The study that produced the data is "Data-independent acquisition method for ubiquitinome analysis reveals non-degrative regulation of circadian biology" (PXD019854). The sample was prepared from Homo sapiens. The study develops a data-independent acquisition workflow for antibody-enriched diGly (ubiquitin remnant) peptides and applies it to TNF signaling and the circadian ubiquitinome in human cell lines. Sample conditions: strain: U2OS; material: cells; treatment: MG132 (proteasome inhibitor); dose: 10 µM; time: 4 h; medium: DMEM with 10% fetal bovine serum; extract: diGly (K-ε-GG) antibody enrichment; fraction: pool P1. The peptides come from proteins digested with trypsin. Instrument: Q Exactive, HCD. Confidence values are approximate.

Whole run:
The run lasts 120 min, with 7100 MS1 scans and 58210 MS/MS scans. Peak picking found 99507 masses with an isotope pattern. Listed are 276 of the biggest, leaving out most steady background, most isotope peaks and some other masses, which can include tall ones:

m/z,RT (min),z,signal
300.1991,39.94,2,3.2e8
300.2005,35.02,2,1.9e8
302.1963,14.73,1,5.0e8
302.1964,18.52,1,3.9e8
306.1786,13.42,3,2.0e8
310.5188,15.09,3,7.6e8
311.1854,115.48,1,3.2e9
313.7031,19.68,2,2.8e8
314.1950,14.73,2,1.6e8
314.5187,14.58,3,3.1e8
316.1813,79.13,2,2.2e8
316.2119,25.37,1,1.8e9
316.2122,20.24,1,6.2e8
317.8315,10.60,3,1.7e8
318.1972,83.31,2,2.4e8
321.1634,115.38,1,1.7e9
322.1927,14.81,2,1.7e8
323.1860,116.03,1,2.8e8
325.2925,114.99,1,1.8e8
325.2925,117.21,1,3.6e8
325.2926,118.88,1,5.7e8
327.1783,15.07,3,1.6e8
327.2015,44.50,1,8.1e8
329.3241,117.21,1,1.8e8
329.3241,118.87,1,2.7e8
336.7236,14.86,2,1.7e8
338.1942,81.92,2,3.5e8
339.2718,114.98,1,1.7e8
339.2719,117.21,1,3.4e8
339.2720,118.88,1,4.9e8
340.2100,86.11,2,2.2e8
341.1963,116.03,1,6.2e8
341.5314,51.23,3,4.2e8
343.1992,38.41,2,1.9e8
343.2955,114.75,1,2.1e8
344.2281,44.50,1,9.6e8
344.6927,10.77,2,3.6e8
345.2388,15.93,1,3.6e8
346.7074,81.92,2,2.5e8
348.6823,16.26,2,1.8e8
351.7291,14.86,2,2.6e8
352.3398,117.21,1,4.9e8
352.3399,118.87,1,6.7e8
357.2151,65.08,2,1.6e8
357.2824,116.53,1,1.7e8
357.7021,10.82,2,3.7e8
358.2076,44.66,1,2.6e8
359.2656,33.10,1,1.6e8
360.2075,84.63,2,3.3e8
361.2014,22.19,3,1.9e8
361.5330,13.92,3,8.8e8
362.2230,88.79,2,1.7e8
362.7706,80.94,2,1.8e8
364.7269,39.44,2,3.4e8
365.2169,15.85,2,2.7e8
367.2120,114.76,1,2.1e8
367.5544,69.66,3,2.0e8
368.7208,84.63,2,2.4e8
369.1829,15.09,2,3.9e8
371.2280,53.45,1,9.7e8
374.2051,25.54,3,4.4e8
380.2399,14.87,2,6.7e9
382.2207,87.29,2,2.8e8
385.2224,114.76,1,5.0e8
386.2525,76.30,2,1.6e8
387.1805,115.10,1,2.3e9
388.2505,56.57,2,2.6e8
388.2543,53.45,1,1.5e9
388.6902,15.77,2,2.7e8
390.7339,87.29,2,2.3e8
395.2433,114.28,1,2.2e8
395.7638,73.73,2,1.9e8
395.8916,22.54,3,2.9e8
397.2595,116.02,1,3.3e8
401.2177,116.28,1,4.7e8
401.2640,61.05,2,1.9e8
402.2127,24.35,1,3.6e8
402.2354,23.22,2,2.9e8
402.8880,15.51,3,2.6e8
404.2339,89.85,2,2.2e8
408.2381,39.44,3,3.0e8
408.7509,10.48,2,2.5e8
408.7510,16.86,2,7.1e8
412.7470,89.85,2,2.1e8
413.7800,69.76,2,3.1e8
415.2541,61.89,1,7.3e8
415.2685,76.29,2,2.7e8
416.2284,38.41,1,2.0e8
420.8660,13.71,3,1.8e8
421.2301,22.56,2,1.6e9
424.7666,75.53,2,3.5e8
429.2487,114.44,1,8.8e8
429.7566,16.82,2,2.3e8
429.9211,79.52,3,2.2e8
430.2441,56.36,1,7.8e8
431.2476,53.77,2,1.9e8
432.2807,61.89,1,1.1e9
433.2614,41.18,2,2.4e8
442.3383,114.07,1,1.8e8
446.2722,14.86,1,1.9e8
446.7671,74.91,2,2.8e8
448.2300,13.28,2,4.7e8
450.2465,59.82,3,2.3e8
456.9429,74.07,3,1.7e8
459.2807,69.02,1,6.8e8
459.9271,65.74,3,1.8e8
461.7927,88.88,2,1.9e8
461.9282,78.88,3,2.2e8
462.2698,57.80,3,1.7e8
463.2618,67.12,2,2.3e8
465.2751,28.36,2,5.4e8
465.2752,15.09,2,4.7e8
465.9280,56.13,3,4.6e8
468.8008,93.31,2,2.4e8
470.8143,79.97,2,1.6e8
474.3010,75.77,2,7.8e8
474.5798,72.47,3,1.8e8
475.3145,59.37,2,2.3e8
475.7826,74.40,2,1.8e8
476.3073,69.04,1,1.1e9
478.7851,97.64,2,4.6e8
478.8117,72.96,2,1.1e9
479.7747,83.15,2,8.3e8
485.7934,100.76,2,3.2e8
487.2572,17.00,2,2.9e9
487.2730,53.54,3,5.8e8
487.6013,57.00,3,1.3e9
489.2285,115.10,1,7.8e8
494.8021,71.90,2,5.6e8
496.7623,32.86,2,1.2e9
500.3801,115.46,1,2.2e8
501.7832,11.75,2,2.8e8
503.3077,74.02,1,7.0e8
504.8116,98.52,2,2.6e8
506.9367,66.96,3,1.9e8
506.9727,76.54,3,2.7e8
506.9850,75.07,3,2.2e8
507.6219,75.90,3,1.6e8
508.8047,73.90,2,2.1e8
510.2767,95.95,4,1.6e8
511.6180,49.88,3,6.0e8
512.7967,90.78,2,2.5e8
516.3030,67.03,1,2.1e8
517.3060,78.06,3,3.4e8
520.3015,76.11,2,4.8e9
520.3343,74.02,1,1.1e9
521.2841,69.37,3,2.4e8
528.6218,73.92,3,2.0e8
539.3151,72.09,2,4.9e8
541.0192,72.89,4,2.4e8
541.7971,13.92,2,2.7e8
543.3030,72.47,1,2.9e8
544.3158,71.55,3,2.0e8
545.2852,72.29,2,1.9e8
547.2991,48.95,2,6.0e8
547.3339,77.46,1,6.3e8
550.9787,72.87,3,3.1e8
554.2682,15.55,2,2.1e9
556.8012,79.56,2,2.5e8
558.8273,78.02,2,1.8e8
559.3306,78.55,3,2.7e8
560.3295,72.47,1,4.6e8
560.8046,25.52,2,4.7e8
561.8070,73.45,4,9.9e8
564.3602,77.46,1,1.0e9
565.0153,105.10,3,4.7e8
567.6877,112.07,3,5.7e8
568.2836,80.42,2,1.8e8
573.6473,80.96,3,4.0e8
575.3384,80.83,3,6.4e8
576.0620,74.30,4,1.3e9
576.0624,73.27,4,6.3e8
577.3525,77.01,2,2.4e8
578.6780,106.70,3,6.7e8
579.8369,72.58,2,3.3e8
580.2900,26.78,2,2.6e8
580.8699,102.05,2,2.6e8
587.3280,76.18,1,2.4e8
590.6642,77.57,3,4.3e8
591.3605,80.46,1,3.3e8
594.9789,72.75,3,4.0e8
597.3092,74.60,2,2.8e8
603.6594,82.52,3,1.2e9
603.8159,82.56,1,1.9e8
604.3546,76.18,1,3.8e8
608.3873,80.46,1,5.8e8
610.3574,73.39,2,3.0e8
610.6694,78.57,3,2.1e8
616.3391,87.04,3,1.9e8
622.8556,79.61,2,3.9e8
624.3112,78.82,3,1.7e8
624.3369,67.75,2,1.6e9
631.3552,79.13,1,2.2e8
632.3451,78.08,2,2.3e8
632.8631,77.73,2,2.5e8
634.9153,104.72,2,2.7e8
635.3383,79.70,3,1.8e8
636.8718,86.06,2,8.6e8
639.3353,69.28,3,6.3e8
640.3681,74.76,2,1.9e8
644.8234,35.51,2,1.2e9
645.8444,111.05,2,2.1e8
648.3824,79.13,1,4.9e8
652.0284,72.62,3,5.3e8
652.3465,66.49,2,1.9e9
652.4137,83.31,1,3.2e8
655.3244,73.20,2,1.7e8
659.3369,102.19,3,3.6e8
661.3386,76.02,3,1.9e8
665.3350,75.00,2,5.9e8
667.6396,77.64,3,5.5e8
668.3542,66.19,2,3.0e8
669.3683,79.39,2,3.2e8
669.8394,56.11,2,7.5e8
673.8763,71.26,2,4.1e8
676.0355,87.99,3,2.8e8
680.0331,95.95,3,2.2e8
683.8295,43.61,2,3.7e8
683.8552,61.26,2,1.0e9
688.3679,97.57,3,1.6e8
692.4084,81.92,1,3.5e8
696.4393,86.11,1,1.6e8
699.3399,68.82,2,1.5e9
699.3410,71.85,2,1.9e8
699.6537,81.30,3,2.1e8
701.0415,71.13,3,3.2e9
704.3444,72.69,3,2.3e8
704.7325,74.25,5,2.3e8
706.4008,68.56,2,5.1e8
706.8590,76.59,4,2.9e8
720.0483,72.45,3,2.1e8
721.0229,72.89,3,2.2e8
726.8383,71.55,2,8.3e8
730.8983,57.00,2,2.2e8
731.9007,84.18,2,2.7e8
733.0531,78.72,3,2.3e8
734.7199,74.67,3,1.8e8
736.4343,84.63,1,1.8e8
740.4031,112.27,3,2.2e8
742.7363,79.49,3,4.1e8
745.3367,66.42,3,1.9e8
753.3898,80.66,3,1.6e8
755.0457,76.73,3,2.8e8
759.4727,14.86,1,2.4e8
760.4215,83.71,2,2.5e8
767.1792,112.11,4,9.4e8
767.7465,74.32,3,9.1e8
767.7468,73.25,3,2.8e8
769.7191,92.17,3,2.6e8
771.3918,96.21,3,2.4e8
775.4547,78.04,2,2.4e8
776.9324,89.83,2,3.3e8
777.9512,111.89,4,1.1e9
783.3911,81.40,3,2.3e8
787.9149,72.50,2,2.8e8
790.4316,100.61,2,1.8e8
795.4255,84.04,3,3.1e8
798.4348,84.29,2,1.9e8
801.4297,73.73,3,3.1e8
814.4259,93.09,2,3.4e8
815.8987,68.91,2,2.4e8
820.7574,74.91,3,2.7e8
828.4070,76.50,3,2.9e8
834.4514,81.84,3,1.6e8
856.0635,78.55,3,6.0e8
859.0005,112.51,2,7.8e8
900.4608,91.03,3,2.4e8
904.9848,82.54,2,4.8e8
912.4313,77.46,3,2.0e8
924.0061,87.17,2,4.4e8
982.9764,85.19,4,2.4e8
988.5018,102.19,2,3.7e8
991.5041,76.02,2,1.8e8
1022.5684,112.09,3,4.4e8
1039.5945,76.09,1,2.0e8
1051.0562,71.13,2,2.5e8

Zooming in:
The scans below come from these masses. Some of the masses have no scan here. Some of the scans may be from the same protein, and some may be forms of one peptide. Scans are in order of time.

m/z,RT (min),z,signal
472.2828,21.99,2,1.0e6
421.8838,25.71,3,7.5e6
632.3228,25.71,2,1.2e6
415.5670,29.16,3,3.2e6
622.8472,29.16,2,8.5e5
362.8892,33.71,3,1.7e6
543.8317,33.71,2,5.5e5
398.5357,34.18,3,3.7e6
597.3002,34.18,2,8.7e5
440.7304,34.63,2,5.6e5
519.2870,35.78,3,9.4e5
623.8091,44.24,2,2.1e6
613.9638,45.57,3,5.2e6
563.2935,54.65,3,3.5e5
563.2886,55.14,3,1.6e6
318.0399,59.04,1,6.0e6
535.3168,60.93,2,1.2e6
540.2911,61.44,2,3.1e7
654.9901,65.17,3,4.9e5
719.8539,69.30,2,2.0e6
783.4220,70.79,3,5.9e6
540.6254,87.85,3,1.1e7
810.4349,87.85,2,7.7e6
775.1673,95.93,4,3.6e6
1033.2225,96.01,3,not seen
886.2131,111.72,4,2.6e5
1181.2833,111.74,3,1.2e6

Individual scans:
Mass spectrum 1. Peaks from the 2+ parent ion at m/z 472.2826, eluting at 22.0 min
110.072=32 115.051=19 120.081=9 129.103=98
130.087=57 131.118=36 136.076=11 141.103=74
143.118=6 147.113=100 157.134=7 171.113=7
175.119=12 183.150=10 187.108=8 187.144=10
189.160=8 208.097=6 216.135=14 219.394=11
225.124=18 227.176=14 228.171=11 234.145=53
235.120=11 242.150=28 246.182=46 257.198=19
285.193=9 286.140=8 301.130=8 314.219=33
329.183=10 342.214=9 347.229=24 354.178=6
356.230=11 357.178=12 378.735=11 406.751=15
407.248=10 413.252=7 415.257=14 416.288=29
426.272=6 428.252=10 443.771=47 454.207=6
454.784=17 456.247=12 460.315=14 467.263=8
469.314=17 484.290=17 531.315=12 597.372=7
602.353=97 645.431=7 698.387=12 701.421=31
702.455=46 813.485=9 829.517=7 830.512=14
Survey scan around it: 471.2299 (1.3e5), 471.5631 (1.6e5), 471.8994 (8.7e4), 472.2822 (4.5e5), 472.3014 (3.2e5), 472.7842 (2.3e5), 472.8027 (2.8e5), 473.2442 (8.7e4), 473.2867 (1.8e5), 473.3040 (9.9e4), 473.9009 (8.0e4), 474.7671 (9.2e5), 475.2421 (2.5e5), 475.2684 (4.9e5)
Fragment ions:
147.113 → y1 +K
246.182 → y2 +V
416.288 → y4 +GL
531.315 → y5 +D
602.353 → y6 +A
701.421 → y7 +V
342.214 → b2 +K(+114.04)V
413.252 → b3 +A
698.387 → b6 +DGL
129.103 → y1-H2O
130.087 → y1-NH3
228.171 → y2-H2O
314.219 → a2
286.140 → internal-VAD
357.178 → internal-ADGL
Sequence: K(+114.04)VADGLVK
Conf.: near certain

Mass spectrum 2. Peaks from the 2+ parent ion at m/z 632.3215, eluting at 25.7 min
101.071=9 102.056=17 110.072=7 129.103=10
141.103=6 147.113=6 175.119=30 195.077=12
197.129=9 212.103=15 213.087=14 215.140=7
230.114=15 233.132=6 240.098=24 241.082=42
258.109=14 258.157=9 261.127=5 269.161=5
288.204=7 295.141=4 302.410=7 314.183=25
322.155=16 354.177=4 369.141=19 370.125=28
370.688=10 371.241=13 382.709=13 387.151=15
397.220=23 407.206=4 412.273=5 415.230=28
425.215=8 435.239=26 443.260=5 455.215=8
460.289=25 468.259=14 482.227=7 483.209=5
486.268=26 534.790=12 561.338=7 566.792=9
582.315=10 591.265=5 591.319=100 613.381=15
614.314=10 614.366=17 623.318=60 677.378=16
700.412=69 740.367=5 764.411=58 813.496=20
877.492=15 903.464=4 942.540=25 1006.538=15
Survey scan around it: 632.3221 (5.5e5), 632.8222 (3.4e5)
Fragment ions:
175.119 → y1 +R
322.155 → y2 +M(+15.99)
435.239 → y3 +L
677.378 → y4 +K(+114.04)
764.411 → y5 +S
382.709 → y5++
877.492 → y6 +I
1006.538 → y7 +E
258.109 → b2 +QE
387.151 → b3 +E
258.157 → y2-CH4SO
371.241 → y3-CH4SO
613.381 → y4-CH4SO
700.412 → y5-CH4SO
813.496 → y6-CH4SO
942.540 → y7-CH4SO
240.098 → b2-H2O
241.082 → b2-NH3
369.141 → b3-H2O
370.125 → b3-NH3
482.227 → b4-H2O
483.209 → b4-NH3
101.071 → a1
230.114 → a2
623.318 → precursor-H2O++
443.260 → internal-ISK(+114.04)
102.056 → imm E
Sequence: QEEISK(+114.04)LM(+15.99)R
Conf.: near certain

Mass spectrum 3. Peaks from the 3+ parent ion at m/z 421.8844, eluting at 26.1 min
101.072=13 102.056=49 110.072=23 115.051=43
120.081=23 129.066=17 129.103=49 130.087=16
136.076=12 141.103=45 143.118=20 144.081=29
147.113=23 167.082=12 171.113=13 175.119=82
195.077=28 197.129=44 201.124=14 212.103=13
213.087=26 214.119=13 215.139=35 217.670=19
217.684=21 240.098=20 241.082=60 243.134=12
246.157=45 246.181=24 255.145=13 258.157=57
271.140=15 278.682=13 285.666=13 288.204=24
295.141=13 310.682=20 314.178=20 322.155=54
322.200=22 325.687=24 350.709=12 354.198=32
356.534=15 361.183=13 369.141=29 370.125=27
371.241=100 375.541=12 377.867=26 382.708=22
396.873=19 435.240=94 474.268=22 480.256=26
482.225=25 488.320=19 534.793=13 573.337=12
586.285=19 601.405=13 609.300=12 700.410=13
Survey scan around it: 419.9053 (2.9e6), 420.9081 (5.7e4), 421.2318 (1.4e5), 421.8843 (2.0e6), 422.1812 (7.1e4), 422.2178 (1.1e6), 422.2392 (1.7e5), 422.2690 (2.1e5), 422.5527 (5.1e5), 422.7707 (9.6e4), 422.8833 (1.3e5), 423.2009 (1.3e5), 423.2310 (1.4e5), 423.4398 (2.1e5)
The same neutral mass as scan 2, in a different charge state and at about the same time. Shared peaks include scan 2's y1, y2, y3 and y5++.
Fragment ions:
175.119 → y1 +R
322.155 → y2 +M(+15.99)
435.240 → y3 +L
382.708 → y5++ +SK(+114.04)
258.157 → y2-CH4SO
371.241 → y3-CH4SO
700.410 → y5-CH4SO
350.709 → y5-CH4SO++
240.098 → b2-H2O
241.082 → b2-NH3
369.141 → b3-H2O
370.125 → b3-NH3
482.225 → b4-H2O
101.072 → a1
102.056 → imm E
Sequence: QEEISK(+114.04)LM(+15.99)R
Conf.: near certain

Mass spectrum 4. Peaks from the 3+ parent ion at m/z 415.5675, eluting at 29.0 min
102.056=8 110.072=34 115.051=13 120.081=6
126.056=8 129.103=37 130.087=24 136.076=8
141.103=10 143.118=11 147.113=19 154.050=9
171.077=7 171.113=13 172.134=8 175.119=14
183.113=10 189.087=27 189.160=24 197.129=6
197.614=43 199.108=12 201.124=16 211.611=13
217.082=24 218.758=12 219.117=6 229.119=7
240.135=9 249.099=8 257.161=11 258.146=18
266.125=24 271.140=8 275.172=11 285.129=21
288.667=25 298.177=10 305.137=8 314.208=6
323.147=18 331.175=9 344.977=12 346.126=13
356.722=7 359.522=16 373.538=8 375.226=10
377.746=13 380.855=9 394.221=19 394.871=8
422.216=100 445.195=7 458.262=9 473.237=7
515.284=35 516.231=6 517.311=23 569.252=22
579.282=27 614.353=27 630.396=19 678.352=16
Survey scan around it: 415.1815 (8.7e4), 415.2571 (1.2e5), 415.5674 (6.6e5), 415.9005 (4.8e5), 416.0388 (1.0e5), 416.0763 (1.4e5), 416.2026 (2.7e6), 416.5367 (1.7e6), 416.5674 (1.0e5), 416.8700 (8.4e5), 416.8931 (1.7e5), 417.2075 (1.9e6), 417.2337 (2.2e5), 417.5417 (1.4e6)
Fragment ions:
147.113 → y1 +K
275.172 → y2 +Q
517.311 → y3 +K(+114.04)
630.396 → y4 +L
217.082 → b2 +SE
346.126 → b3 +E
445.195 → b4 +V
516.231 → b5 +A
129.103 → y1-H2O
130.087 → y1-NH3
257.161 → y2-H2O
258.146 → y2-NH3
356.722 → y5-NH3++
189.087 → a2
102.056 → imm E
Sequence: SEEVAVLK(+114.04)QK
Conf.: near certain

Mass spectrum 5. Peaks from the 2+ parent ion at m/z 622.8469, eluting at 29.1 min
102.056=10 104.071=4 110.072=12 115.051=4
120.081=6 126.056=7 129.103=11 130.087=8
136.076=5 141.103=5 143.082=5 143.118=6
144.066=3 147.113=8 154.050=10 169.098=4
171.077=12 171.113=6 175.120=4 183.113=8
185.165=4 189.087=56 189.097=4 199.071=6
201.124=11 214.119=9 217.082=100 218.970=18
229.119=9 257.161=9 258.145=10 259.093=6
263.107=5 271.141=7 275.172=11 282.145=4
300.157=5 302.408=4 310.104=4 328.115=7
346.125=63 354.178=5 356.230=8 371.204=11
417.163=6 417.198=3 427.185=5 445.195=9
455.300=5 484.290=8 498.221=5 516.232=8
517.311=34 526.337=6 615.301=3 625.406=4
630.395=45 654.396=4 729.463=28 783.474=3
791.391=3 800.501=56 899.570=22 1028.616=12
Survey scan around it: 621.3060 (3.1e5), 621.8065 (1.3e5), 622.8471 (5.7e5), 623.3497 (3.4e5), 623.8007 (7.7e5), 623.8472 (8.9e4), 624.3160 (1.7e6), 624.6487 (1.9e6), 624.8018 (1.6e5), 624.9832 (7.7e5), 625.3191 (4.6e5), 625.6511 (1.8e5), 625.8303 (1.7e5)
The same neutral mass as scan 4, in a different charge state and at about the same time. Shared peaks include scan 4's b2, b3, b4, b5, y1, y2, y3 and y4.
Fragment ions:
147.113 → y1 +K
275.172 → y2 +Q
517.311 → y3 +K(+114.04)
630.395 → y4 +L
729.463 → y5 +V
800.501 → y6 +A
899.570 → y7 +V
1028.616 → y8 +E
217.082 → b2 +SE
346.125 → b3 +E
445.195 → b4 +V
516.232 → b5 +A
615.301 → b6 +V
129.103 → y1-H2O
130.087 → y1-NH3
257.161 → y2-H2O
258.145 → y2-NH3
783.474 → y6-NH3
199.071 → b2-H2O
328.115 → b3-H2O
427.185 → b4-H2O
498.221 → b5-H2O
189.087 → a2
417.198 → a4
143.118 → internal-VA-CO
171.113 → internal-VA
201.124 → internal-EV-CO
229.119 → internal-EV
259.093 → internal-EE
282.145 → internal-EVA-H2O
300.157 → internal-EVA
356.230 → internal-LK(+114.04)
371.204 → internal-K(+114.04)Q
455.300 → internal-VLK(+114.04)
484.290 → internal-LK(+114.04)Q
526.337 → internal-AVLK(+114.04)
102.056 → imm E
Sequence: SEEVAVLK(+114.04)QK
Conf.: near certain

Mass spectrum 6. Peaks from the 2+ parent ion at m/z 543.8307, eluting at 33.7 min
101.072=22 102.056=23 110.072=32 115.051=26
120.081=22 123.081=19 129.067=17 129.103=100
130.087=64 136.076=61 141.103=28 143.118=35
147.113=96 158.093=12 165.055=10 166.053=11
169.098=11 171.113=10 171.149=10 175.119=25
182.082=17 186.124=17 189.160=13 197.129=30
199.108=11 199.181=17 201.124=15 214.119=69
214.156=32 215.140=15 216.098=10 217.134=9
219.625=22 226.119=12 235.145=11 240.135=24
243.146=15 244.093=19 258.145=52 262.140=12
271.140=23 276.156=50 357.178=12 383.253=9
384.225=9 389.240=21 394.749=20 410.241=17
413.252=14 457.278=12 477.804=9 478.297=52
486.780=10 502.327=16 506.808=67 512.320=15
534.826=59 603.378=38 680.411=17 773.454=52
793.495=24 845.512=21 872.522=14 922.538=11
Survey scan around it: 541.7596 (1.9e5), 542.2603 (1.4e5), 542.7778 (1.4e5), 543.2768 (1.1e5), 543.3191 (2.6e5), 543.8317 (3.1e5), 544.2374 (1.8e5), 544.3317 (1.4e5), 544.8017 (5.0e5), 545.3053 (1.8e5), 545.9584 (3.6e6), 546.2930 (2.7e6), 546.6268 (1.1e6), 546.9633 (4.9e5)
Fragment ions:
147.113 → y1 +K
276.156 → y2 +E
389.240 → y3 +I
502.327 → y4 +L
603.378 → y5 +T
845.512 → y6 +K(+114.04)
129.103 → y1-H2O
130.087 → y1-NH3
258.145 → y2-H2O
680.411 → b5-H2O
793.495 → b6-H2O
922.538 → b7-H2O
101.072 → a1
214.156 → a2
534.826 → precursor-H2O++
457.278 → internal-IK(+114.04)T
102.056 → imm E
Sequence: QIK(+114.04)TLIEK
Conf.: near certain

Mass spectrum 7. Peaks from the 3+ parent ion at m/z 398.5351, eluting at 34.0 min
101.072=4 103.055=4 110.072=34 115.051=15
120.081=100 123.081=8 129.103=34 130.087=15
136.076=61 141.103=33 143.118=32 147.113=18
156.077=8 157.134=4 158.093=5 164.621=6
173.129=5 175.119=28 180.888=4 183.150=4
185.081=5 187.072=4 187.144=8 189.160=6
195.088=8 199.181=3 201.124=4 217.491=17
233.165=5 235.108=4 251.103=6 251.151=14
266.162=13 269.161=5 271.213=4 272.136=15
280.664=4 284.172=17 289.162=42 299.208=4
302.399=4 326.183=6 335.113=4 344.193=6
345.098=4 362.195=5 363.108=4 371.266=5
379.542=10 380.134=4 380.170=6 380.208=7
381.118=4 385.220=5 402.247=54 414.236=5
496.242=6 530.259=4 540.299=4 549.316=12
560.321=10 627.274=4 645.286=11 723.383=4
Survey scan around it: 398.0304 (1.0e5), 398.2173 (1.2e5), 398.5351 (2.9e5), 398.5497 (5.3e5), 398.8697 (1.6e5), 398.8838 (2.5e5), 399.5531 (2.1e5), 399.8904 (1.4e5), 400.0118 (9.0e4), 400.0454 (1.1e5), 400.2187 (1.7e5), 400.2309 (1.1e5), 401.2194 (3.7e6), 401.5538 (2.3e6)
Fragment ions:
175.119 → y1 +R
289.162 → y2 +N
402.247 → y3 +L
549.316 → y4 +F
344.193 → b2 +K(+114.04)T
530.259 → b4 +AD
645.286 → b5 +D
158.093 → y1-NH3
272.136 → y2-NH3
385.220 → y3-NH3
326.183 → b2-H2O
627.274 → b5-H2O
120.081 → imm F
Sequence: K(+114.04)TADDFLNR
Conf.: near certain

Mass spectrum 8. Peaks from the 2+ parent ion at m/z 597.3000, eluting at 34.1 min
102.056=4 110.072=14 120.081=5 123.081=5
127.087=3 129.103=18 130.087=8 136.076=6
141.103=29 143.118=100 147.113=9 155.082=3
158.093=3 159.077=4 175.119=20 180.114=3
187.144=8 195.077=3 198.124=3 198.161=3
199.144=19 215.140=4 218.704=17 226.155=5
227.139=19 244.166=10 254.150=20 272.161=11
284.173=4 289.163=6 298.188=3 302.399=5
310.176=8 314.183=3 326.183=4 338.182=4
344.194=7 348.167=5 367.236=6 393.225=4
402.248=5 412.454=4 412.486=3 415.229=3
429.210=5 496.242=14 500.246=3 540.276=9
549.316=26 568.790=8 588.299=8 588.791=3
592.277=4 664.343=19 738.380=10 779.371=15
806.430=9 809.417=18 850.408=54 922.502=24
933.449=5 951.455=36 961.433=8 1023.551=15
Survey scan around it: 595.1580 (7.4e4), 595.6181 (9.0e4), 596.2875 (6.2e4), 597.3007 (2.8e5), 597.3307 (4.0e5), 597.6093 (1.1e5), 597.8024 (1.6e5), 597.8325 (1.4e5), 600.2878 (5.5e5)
Same neutral mass as scan 7, at another charge and at about the same time. Shared peaks include that scan's b2, y1, y2, y3 and y4.
Fragment ions:
175.119 → y1 +R
289.163 → y2 +N
402.248 → y3 +L
549.316 → y4 +F
664.343 → y5 +D
779.371 → y6 +D
850.408 → y7 +A
951.455 → y8 +T
344.194 → b2 +K(+114.04)T
415.229 → b3 +A
158.093 → y1-NH3
933.449 → y8-H2O
326.183 → b2-H2O
588.299 → precursor-H2O++
588.791 → precursor-NH3++
120.081 → imm F
Sequence: K(+114.04)TADDFLNR
Conf.: near certain

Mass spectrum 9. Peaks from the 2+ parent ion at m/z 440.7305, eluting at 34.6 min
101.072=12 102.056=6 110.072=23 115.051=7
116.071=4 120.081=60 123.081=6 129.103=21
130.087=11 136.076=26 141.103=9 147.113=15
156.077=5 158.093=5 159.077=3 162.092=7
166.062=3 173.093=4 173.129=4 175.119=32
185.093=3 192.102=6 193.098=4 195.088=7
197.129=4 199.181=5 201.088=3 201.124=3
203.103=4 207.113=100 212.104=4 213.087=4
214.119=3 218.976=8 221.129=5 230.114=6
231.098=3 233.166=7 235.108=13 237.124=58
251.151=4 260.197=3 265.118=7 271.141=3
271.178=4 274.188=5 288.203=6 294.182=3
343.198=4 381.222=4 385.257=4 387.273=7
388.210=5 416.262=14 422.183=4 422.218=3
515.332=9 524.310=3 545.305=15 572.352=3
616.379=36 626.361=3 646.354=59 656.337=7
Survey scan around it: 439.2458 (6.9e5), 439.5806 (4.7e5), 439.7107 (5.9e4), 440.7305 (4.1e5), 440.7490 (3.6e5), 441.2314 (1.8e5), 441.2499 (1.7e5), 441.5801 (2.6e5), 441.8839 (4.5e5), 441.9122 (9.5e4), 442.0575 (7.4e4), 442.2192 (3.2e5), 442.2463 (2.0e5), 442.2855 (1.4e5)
Fragment ions:
175.119 → y1 +R
288.203 → y2 +L
416.262 → y3 +Q
545.305 → y4 +E
646.354 → y5 +T
235.108 → b2 +SF
158.093 → y1-NH3
271.178 → y2-NH3
388.210 → y6-H2O++
207.113 → a2
203.103 → internal-TE-CO
213.087 → internal-TE-H2O
231.098 → internal-TE
101.072 → imm Q
102.056 → imm E
120.081 → imm F
Sequence: SFTEQLR
Conf.: likely

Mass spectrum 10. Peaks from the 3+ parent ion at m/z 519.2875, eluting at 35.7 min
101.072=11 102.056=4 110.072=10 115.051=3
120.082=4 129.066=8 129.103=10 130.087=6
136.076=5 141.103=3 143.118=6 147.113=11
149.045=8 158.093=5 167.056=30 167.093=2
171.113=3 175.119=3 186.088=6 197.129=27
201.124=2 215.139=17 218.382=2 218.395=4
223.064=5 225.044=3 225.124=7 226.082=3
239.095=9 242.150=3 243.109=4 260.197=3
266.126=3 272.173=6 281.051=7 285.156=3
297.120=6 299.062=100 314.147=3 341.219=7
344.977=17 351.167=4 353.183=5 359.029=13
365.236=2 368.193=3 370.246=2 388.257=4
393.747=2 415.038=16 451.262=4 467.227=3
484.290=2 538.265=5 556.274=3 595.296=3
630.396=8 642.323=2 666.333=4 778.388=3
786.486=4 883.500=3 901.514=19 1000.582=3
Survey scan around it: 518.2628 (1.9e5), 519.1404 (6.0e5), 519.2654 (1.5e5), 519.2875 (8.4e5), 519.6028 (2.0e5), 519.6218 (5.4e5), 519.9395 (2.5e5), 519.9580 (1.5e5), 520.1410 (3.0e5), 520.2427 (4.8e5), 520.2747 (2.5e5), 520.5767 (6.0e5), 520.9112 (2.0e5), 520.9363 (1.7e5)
Fragment ions:
147.113 → y1 +K
260.197 → y2 +I
388.257 → y3 +Q
630.396 → y4 +K(+114.04)
365.236 → y5++ +V
786.486 → y6 +G
393.747 → y6++
901.514 → y7 +N(+0.98)
451.262 → y7++
1000.582 → y8 +V
556.274 → b5
129.103 → y1-H2O
130.087 → y1-NH3
370.246 → y3-H2O
225.124 → b2-H2O
353.183 → b3-H2O
467.227 → b4-H2O
538.265 → b5-H2O
102.056 → a1
215.139 → a2
285.156 → internal-NAV
314.147 → internal-QNA
484.290 → internal-K(+114.04)QI
101.072 → imm Q
Sequence: EIQNAVN(+0.98)GVK(+114.04)QIK
Conf.: very likely

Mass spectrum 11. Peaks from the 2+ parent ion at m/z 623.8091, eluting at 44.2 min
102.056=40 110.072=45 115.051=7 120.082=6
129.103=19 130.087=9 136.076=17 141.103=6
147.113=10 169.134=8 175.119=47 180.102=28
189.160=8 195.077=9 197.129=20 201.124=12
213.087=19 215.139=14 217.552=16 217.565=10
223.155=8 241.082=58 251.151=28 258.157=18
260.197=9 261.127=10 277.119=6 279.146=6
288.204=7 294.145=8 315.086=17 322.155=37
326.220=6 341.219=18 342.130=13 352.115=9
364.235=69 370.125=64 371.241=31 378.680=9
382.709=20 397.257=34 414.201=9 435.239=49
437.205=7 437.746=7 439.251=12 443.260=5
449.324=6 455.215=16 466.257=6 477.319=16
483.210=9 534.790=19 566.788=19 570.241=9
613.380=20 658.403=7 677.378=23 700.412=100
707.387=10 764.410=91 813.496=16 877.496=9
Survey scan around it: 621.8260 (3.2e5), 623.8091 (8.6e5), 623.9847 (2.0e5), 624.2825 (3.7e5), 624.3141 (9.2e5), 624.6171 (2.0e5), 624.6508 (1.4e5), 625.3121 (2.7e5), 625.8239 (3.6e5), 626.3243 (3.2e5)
Compared with scan 2, this peptide measures about 17.02 Da lighter. The peaks in common include scan 2's y1, y2, y3, y4, y5, y5++ and y6. Shifted by that mass: that scan's b2 to 241.082, b3 to 370.125.
Fragment ions:
175.119 → y1 +R
322.155 → y2 +M(+15.99)
435.239 → y3 +L
677.378 → y4 +K(+114.04)
764.410 → y5 +S
382.709 → y5++
877.496 → y6 +I
439.251 → y6++
241.082 → b2 +(-17.03)-QE
370.125 → b3 +E
483.210 → b4 +I
570.241 → b5 +S
258.157 → y2-CH4SO
371.241 → y3-CH4SO
613.380 → y4-CH4SO
700.412 → y5-CH4SO
813.496 → y6-CH4SO
352.115 → b3-H2O
213.087 → a2
342.130 → a3
455.215 → a4
443.260 → internal-ISK(+114.04)
102.056 → imm E
Sequence: (-17.03)-QEEISK(+114.04)LM(+15.99)R
Conf.: near certain

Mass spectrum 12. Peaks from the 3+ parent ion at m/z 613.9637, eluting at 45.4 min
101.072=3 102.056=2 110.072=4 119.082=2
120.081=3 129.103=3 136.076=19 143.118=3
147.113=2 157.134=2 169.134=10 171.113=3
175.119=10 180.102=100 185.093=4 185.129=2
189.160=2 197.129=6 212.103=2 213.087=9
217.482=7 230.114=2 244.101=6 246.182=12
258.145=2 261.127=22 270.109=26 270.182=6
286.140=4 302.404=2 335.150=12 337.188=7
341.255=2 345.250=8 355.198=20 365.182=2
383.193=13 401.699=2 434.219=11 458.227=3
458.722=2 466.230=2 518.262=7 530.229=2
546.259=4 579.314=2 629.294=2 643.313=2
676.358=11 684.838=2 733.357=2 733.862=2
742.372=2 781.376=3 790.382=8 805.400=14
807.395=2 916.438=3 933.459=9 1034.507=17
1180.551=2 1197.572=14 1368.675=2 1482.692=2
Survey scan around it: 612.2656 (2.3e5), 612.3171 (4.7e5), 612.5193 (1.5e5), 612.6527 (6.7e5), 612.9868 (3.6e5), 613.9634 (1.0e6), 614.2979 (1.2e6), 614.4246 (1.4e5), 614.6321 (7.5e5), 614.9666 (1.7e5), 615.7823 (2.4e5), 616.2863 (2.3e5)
Fragment ions:
175.119 → y1 +R
335.150 → y2 +C(+57.02)
434.219 → y3 +V
676.358 → y4 +K(+114.04)
805.400 → y5 +E
933.459 → y6 +Q
1034.507 → y7 +T
1197.572 → y8 +Y
1482.692 → y11 +DGL
790.382 → y12++ +P
261.127 → b2 +IM(+15.99)
530.229 → b5 +PDG
643.313 → b6 +L
916.438 → y6-NH3
458.227 → y6-H2O++
458.722 → y6-NH3++
1180.551 → y8-NH3
781.376 → y12-H2O++
197.129 → b2-CH4SO
466.230 → b5-CH4SO
579.314 → b6-CH4SO
270.109 → internal-PDG
286.140 → internal-DGL
383.193 → internal-PDGL
546.259 → internal-PDGLY
101.072 → imm Q
102.056 → imm E
136.076 → imm Y
Sequence: IM(+15.99)PDGLYTQEK(+114.04)VC(+57.02)R
Conf.: near certain

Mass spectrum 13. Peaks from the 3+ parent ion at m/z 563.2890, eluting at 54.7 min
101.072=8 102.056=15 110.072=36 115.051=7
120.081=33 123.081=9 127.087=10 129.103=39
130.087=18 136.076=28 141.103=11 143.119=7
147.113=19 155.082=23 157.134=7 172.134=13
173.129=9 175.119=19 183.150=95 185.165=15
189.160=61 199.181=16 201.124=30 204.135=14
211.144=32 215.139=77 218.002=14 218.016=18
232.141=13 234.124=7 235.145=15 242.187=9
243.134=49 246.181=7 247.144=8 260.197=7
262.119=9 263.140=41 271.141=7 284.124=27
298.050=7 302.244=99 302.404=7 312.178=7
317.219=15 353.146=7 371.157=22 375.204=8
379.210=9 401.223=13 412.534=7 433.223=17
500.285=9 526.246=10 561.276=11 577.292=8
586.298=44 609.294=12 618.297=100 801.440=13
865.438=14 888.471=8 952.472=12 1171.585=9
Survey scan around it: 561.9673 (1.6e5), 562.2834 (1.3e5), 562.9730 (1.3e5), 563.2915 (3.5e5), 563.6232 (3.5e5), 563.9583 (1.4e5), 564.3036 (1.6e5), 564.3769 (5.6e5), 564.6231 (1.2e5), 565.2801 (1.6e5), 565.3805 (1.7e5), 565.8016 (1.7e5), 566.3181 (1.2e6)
Fragment ions:
175.119 → y1 +R
232.141 → y2 +G
379.210 → y3 +F
526.246 → y4 +M(+15.99)
865.438 → y6 +PK(+114.04)
433.223 → y6++
952.472 → y7 +S
618.297 → y10++ +PGE
243.134 → b2 +IE
801.440 → y6-CH4SO
401.223 → y6-CH4SO++
888.471 → y7-CH4SO
1171.585 → y10-CH4SO
586.298 → y10-CH4SO++
609.294 → y10-H2O++
215.139 → a2
284.124 → internal-PGE
371.157 → internal-PGES
102.056 → imm E
120.081 → imm F
Sequence: IEPIPGESPK(+114.04)M(+15.99)FGR
Conf.: near certain

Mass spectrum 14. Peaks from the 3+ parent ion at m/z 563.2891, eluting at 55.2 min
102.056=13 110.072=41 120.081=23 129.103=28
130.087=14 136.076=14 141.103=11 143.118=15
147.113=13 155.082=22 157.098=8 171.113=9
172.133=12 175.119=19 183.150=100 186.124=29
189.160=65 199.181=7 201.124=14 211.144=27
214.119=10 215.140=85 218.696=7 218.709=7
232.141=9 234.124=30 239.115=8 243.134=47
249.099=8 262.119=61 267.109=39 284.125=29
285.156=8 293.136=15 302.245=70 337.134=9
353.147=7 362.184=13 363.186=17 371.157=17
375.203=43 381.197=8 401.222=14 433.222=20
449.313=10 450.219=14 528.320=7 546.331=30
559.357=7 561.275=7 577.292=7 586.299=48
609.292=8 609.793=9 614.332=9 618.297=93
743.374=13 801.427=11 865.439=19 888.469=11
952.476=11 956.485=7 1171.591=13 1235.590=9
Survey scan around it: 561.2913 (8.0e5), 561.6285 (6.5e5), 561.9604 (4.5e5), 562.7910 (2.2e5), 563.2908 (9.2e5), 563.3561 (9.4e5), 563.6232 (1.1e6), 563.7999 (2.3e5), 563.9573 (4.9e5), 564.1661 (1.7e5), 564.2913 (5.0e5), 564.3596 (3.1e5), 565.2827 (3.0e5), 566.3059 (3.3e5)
Same precursor as scan 13. The peaks in common include that scan's b2, y1, y2, y6, y6++, y7 and y10++.
Fragment ions:
175.119 → y1 +R
232.141 → y2 +G
865.439 → y6
433.222 → y6++
952.476 → y7 +S
1235.590 → y10 +PGE
618.297 → y10++
243.134 → b2 +IE
362.184 → y3-NH3
401.222 → y6-CH4SO++
888.469 → y7-CH4SO
1171.591 → y10-CH4SO
586.299 → y10-CH4SO++
609.292 → y10-H2O++
215.140 → a2
284.125 → internal-PGE
371.157 → internal-PGES
102.056 → imm E
120.081 → imm F
609.793 → y10-H2O++ iso1
Sequence: IEPIPGESPK(+114.04)M(+15.99)FGR
Conf.: very likely

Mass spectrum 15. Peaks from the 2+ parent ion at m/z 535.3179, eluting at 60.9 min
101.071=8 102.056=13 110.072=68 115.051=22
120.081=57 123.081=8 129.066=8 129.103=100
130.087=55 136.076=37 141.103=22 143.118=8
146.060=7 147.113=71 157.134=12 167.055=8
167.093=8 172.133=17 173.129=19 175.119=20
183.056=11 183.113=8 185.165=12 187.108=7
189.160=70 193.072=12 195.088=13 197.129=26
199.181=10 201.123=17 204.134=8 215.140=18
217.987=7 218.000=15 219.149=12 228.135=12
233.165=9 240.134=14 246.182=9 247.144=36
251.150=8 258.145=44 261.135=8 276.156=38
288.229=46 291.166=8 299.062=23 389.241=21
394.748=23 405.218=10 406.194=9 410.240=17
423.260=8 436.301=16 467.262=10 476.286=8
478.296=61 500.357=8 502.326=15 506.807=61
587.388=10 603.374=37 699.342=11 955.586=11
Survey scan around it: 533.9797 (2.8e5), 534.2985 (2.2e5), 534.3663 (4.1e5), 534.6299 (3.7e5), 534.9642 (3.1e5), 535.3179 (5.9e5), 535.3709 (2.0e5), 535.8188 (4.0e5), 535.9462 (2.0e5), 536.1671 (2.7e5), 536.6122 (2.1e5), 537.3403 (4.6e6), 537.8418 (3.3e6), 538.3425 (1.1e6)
Relative to scan 6, this peptide measures about 17.03 Da lighter. Recurring here: that scan's y1, y2, y3, y4 and y5.
Fragment ions:
147.113 → y1 +K
276.156 → y2 +E
389.241 → y3 +I
502.326 → y4 +L
603.374 → y5 +T
423.260 → y6++ +K(+114.04)
467.262 → b3 +(-17.03)-QIK(+114.04)
129.103 → y1-H2O
130.087 → y1-NH3
258.145 → y2-H2O
197.129 → a2
101.071 → imm Q
102.056 → imm E
Sequence: (-17.03)-QIK(+114.04)TLIEK
Conf.: near certain

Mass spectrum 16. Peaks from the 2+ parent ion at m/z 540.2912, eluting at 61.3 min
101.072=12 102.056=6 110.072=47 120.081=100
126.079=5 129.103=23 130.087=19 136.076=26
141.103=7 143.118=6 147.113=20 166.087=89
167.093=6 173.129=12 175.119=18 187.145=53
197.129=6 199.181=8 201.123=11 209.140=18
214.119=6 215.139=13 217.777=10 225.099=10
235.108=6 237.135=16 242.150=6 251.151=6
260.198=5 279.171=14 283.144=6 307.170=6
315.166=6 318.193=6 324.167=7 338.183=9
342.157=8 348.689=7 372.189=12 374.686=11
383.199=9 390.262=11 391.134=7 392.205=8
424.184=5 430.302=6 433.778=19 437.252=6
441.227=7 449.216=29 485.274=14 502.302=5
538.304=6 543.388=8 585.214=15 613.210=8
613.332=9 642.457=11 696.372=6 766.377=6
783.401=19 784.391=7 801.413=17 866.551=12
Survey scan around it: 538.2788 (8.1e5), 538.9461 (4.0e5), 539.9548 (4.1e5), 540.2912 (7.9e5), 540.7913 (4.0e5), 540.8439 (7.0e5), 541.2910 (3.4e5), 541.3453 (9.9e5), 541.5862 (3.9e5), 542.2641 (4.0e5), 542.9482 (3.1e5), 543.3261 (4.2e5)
Fragment ions:
166.087 → y1 +F
279.171 → y2 +I
372.189 → b2 +K(+114.04)E
485.274 → b3 +L
613.332 → b4 +Q
307.170 → b4++
801.413 → b6 +TS
696.372 → b5-H2O
348.689 → b5-H2O++
783.401 → b6-H2O
784.391 → b6-NH3
392.205 → b6-H2O++
101.072 → imm Q
102.056 → imm E
120.081 → imm F
Sequence: K(+114.04)ELQTSIF
Conf.: near certain

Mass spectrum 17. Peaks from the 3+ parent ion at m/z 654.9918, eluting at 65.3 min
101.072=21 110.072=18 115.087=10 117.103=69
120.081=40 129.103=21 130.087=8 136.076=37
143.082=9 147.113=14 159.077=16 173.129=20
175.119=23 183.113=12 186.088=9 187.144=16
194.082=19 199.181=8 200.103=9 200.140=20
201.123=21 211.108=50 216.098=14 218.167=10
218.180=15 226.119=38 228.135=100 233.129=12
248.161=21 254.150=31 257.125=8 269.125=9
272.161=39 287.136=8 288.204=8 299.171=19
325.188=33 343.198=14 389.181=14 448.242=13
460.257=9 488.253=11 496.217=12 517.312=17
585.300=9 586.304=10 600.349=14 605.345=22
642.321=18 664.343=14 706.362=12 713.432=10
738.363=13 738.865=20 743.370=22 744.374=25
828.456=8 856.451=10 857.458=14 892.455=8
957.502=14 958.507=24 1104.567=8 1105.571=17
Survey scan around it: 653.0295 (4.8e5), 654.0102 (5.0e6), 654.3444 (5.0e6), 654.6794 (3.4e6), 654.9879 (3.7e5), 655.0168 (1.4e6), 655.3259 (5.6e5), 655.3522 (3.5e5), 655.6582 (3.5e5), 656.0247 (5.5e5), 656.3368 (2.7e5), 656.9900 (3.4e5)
Fragment ions:
175.119 → y1 +R
288.204 → y2 +L
517.312 → y4 +TQ
664.343 → y5 +M(+15.99)
892.455 → y7 +DL
738.363 → y11++
389.181 → b3 +YPQ
488.253 → b4 +V
585.300 → b5 +P
600.349 → y5-CH4SO
713.432 → y6-CH4SO
828.456 → y7-CH4SO
706.362 → y11-CH4SO++
233.129 → a2
460.257 → a4
101.072 → imm Q
136.076 → imm Y
738.865 → y11++ iso1
Sequence: YPQVPDEK(+114.04)DLM(+15.99)TQLR
Conf.: very likely
Probably mixed in: VQASLAANTFTITGHAETK, charge 3, m/z 654.01; its peaks: y1 147.113, b2 228.135, y2 248.161, b3 299.171, y4 448.242, y6 642.321, y7 743.370, b9 856.451, y9 957.502, b11 1104.567

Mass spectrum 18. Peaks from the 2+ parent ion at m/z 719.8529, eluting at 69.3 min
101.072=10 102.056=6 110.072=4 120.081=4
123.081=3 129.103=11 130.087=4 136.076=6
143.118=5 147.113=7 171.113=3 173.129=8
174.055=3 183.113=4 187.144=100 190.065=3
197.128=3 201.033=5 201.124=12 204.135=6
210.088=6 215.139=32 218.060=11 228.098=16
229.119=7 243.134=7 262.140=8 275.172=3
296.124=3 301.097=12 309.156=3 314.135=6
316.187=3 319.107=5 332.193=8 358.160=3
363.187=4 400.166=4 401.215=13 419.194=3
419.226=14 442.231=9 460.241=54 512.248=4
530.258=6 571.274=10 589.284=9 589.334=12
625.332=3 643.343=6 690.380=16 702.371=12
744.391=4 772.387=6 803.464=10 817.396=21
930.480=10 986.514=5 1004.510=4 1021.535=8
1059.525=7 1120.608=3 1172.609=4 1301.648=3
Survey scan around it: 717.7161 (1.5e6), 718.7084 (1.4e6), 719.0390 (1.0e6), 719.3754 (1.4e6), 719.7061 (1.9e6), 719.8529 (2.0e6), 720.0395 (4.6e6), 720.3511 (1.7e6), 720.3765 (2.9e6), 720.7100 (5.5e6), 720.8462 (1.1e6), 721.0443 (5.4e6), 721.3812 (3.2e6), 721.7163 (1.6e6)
Fragment ions:
147.113 → y1 +K
204.135 → y2 +G
275.172 → y3 +A
332.193 → y4 +G
419.226 → y5 +S
589.334 → y7 +GL
690.380 → y8 +T
803.464 → y9 +L
1021.535 → y10 +W(+31.99)
1120.608 → y11 +V
218.060 → b2 +GC(+57.02)
319.107 → b3 +T
129.103 → y1-H2O
130.087 → y1-NH3
401.215 → y5-H2O
1004.510 → y10-NH3
301.097 → b3-H2O
400.166 → b4-H2O
190.065 → a2
419.194 → internal-TVW(+31.99)
Sequence: GC(+57.02)TVW(+31.99)LTGLSGAGK
Conf.: very likely

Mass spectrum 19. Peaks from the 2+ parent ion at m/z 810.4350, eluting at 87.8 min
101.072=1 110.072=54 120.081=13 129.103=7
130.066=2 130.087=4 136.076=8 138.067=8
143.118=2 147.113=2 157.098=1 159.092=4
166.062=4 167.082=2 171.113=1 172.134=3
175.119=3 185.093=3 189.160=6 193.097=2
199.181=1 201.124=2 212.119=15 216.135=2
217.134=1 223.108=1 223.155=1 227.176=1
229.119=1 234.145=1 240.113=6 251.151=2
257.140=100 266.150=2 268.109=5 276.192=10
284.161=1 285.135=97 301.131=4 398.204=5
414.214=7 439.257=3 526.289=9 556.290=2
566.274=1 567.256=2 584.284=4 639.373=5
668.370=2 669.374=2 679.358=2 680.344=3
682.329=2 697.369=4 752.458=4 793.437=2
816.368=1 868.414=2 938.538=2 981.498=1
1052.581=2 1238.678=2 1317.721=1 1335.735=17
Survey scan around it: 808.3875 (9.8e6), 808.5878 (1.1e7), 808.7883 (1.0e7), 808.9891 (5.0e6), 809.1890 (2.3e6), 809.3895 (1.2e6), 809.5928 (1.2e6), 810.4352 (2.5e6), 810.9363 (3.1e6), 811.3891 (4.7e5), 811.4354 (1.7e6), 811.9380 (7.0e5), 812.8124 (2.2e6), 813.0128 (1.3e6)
Fragment ions:
175.119 → y1 +R
1238.678 → y10
1335.735 → y11 +P
668.370 → y11++
285.135 → b2 +HF
398.204 → b7++
1317.721 → y11-H2O
257.140 → a2
143.118 → internal-VA-CO
171.113 → internal-VA
223.155 → internal-LH-CO
251.151 → internal-LH
414.214 → internal-GWVA
110.072 → imm H
120.081 → imm F
159.092 → imm W
Sequence: HFPGWVALWLHTR
Conf.: very likely

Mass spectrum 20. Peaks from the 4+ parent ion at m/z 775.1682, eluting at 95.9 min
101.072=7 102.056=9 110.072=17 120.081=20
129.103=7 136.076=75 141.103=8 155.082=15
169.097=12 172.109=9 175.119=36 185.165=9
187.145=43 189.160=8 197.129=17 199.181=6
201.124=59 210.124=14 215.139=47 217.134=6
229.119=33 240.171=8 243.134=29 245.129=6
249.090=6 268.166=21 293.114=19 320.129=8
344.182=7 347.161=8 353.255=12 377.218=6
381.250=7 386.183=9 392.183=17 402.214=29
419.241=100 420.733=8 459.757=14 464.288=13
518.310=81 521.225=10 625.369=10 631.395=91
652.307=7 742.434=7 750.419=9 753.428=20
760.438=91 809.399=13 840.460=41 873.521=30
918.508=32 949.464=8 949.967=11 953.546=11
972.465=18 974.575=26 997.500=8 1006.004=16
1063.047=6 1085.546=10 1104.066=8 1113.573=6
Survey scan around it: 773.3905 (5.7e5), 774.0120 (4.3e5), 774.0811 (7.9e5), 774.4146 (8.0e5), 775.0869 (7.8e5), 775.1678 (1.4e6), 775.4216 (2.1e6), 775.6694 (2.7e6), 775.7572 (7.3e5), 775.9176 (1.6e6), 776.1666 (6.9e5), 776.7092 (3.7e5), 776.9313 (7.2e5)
Fragment ions:
175.119 → y1 +R
419.241 → y3 +PF
210.124 → y3++
518.310 → y4 +V
631.395 → y5 +I
760.438 → y6 +E
873.521 → y7 +L
974.575 → y8 +T
229.119 → b2 +DL
392.183 → b3 +Y
521.225 → b4 +E
949.464 → b17++
1006.004 → b18++ +L
402.214 → y3-NH3
742.434 → y6-H2O
1104.066 → b20-H2O++
201.124 → a2
141.103 → internal-AP-CO
155.082 → internal-PG
169.097 → internal-AP
187.145 → internal-LT-CO
197.129 → internal-VP
215.139 → internal-LT
217.134 → internal-PF-CO
243.134 → internal-LE
245.129 → internal-PF
249.090 → internal-TM(+15.99)
268.166 → internal-PGL
293.114 → internal-YE
320.129 → internal-TM(+15.99)A
344.182 → internal-TLE
381.250 → internal-PGLI
102.056 → imm E
110.072 → imm H
120.081 → imm F
136.076 → imm Y
949.967 → b17++ iso1
Sequence: DLYEPSHGAK(+114.04)VLTM(+15.99)APGLITLEIVPFR
Conf.: very likely

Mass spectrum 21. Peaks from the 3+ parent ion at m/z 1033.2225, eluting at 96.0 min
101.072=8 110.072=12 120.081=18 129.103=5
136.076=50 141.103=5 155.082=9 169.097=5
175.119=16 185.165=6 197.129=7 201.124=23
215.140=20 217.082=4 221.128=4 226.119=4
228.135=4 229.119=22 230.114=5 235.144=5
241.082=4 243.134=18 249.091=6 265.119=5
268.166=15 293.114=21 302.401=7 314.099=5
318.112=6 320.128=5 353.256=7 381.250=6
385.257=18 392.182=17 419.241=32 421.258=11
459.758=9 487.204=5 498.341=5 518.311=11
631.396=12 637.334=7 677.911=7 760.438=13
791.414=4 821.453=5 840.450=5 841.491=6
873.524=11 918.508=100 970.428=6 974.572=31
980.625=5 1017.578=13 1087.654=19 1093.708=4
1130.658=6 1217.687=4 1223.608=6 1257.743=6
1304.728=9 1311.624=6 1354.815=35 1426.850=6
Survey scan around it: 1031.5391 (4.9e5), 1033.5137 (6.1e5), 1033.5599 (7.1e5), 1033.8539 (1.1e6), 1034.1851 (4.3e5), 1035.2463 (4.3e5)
The same neutral mass as scan 20, in a different charge state and at about the same time. The peaks in common include scan 20's b3, y1, y3, y4, y5, y6, y7 and y8.
Fragment ions:
175.119 → y1 +R
419.241 → y3 +PF
518.311 → y4 +V
631.396 → y5 +I
760.438 → y6 +E
873.524 → y7 +L
974.572 → y8 +T
1087.654 → y9 +I
1354.815 → y12 +PGL
677.911 → y12++
229.119 → b2 +DL
392.182 → b3 +Y
970.428 → b9
201.124 → a2
141.103 → internal-AP-CO
155.082 → internal-PG
169.097 → internal-AP
197.129 → internal-VP
215.140 → internal-LT
226.119 → internal-APG
243.134 → internal-LE
249.091 → internal-TM(+15.99)
265.119 → internal-YE-CO
268.166 → internal-PGL
293.114 → internal-YE
320.128 → internal-TM(+15.99)A
381.250 → internal-PGLI
110.072 → imm H
120.081 → imm F
136.076 → imm Y
Sequence: DLYEPSHGAK(+114.04)VLTM(+15.99)APGLITLEIVPFR
Conf.: near certain

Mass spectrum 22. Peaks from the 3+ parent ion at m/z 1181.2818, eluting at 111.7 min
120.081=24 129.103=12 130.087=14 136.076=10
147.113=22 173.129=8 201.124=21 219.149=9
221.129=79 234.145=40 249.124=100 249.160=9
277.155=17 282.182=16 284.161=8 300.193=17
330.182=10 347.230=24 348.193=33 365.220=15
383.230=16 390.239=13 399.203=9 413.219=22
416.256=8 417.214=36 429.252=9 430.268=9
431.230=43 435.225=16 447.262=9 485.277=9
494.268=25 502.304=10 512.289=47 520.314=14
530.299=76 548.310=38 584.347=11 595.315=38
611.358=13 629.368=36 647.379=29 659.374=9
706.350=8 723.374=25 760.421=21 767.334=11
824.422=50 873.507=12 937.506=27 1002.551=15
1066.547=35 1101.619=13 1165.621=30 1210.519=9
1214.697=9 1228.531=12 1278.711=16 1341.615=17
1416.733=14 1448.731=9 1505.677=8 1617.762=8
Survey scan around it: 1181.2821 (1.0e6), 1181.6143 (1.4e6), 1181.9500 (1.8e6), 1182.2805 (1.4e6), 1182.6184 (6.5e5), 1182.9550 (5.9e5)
Fragment ions:
147.113 → y1 +K
234.145 → y2 +S
347.230 → y3 +L
494.268 → y4 +M(+15.99)
595.315 → y5 +T
723.374 → y6 +Q
824.422 → y7 +T
937.506 → y8 +L
1066.547 → y9 +E
1165.621 → y10 +V
1278.711 → y11 +L
249.124 → b2 +TF
348.193 → b3 +V
435.225 → b4 +S
548.310 → b5 +L
647.379 → b6 +V
1617.762 → b16
129.103 → y1-H2O
130.087 → y1-NH3
430.268 → y4-CH4SO
659.374 → y6-CH4SO
706.350 → y6-NH3
760.421 → y7-CH4SO
873.507 → y8-CH4SO
1002.551 → y9-CH4SO
1101.619 → y10-CH4SO
1214.697 → y11-CH4SO
330.182 → b3-H2O
417.214 → b4-H2O
530.299 → b5-H2O
629.368 → b6-H2O
221.129 → a2
520.314 → a5
173.129 → internal-SL-CO
201.124 → internal-SL
249.160 → internal-IY-CO
277.155 → internal-IY
282.182 → internal-VSL-H2O
300.193 → internal-VSL
390.239 → internal-LIY
447.262 → internal-FVSL
120.081 → imm F
136.076 → imm Y
Sequence: TFVSLVPTSAHTGDGM(+15.99)GSLIYLLVELTQTM(+15.99)LSK
Conf.: near certain

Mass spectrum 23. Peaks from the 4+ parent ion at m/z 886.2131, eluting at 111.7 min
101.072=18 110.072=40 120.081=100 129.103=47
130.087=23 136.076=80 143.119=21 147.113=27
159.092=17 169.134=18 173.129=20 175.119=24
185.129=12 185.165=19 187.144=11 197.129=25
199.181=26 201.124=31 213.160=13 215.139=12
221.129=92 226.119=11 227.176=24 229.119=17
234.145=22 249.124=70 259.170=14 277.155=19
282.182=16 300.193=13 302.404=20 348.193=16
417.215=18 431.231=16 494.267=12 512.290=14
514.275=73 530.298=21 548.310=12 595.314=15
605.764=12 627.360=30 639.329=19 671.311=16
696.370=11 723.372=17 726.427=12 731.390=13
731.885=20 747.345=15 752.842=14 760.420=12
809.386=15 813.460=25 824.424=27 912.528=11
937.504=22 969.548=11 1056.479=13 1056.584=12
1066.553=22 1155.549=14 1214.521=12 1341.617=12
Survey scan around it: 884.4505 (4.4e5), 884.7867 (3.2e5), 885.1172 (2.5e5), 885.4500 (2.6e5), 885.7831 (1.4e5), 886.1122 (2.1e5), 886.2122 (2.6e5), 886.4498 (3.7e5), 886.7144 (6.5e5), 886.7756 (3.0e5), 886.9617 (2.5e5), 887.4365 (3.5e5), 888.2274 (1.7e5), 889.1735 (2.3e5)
Same neutral mass as scan 22, at another charge and at about the same time. The peaks in common include scan 22's y1, y2, y4, y5, y6, y7, y8 and y9.
Fragment ions:
147.113 → y1 +K
234.145 → y2 +S
494.267 → y4 +M(+15.99)L
595.314 → y5 +T
723.372 → y6 +Q
824.424 → y7 +T
937.504 → y8 +L
1066.553 → y9 +E
249.124 → b2 +TF
348.193 → b3 +V
548.310 → b5 +SL
809.386 → b16++
129.103 → y1-H2O
130.087 → y1-NH3
760.420 → y7-CH4SO
417.215 → b4-H2O
530.298 → b5-H2O
726.427 → b7-H2O
221.129 → a2
169.134 → internal-VP-CO
173.129 → internal-SL-CO
185.165 → internal-LV-CO
187.144 → internal-LT-CO
197.129 → internal-VP
199.181 → internal-LI-CO
201.124 → internal-SL
213.160 → internal-LV
215.139 → internal-LT
227.176 → internal-LI
229.119 → internal-VE
277.155 → internal-IY
282.182 → internal-VSL-H2O
300.193 → internal-VSL
101.072 → imm Q
110.072 → imm H
120.081 → imm F
136.076 → imm Y
Sequence: TFVSLVPTSAHTGDGM(+15.99)GSLIYLLVELTQTM(+15.99)LSK
Conf.: very likely

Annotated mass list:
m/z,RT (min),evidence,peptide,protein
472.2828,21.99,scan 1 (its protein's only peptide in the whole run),K(+114.04)VADGLVK,DCTN3 (rests on one peptide)
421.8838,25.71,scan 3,QEEISK(+114.04)LM(+15.99)R,AGO2
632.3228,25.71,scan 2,QEEISK(+114.04)LM(+15.99)R,AGO2
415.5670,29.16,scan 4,SEEVAVLK(+114.04)QK,CCNH
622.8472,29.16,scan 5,SEEVAVLK(+114.04)QK,CCNH
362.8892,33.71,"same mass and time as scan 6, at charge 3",QIK(+114.04)TLIEK,CLU
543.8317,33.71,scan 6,QIK(+114.04)TLIEK,CLU
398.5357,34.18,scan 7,K(+114.04)TADDFLNR,CCNH
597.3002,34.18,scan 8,K(+114.04)TADDFLNR,CCNH
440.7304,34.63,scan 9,SFTEQLR (uncertain),"AGO2, if the peptide is right"
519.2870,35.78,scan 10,EIQNAVN(+0.98)GVK(+114.04)QIK,CLU
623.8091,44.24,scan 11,(-17.03)-QEEISK(+114.04)LM(+15.99)R,AGO2
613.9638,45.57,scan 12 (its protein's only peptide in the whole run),IM(+15.99)PDGLYTQEK(+114.04)VC(+57.02)R,ZSWIM6 (rests on one peptide)
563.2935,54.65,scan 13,IEPIPGESPK(+114.04)M(+15.99)FGR,EIF5B
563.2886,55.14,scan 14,IEPIPGESPK(+114.04)M(+15.99)FGR,EIF5B
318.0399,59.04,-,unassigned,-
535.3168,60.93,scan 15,(-17.03)-QIK(+114.04)TLIEK,CLU
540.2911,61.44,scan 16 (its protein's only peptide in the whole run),K(+114.04)ELQTSIF,EMC3 (rests on one peptide)
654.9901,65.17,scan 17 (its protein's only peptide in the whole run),YPQVPDEK(+114.04)DLM(+15.99)TQLR,LRCH4 (rests on one peptide)
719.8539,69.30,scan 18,GC(+57.02)TVW(+31.99)LTGLSGAGK,PAPSS1 (or a close relative)
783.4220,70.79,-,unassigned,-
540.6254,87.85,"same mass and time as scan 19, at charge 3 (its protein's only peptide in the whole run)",HFPGWVALWLHTR,REPIN1 (rests on one peptide)
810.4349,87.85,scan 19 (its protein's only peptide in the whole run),HFPGWVALWLHTR,REPIN1 (rests on one peptide)
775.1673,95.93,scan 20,DLYEPSHGAK(+114.04)VLTM(+15.99)APGLITLEIVPFR,PAPSS1
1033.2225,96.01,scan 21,DLYEPSHGAK(+114.04)VLTM(+15.99)APGLITLEIVPFR,PAPSS1
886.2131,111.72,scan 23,TFVSLVPTSAHTGDGM(+15.99)GSLIYLLVELTQTM(+15.99)LSK,EIF5B
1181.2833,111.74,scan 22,TFVSLVPTSAHTGDGM(+15.99)GSLIYLLVELTQTM(+15.99)LSK,EIF5B

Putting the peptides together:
- Scans 4, 5, 7 and 8: 2 peptides of Cyclin-H (CCNH, P51946). These scans cover residues 189-197 and 267-276 of its 323 residues.
- Scans 6, 10 and 15: 2 peptides of Clusterin (CLU, P10909). These scans cover residues 45-62 of its 449 residues.
- Scans 13, 14, 22 and 23: 2 peptides of Eukaryotic translation initiation factor 5B (EIF5B, O60841). These scans cover residues 816-848 and 1161-1174 of its 1220 residues.
- Scans 18, 20 and 21: 2 peptides of Bifunctional 3'-phosphoadenosine 5'-phosphosulfate synthase 1 (PAPSS1, O43252). These scans cover residues 52-65 and 535-561 of its 624 residues. 1 of the peptides could also come from a close relative.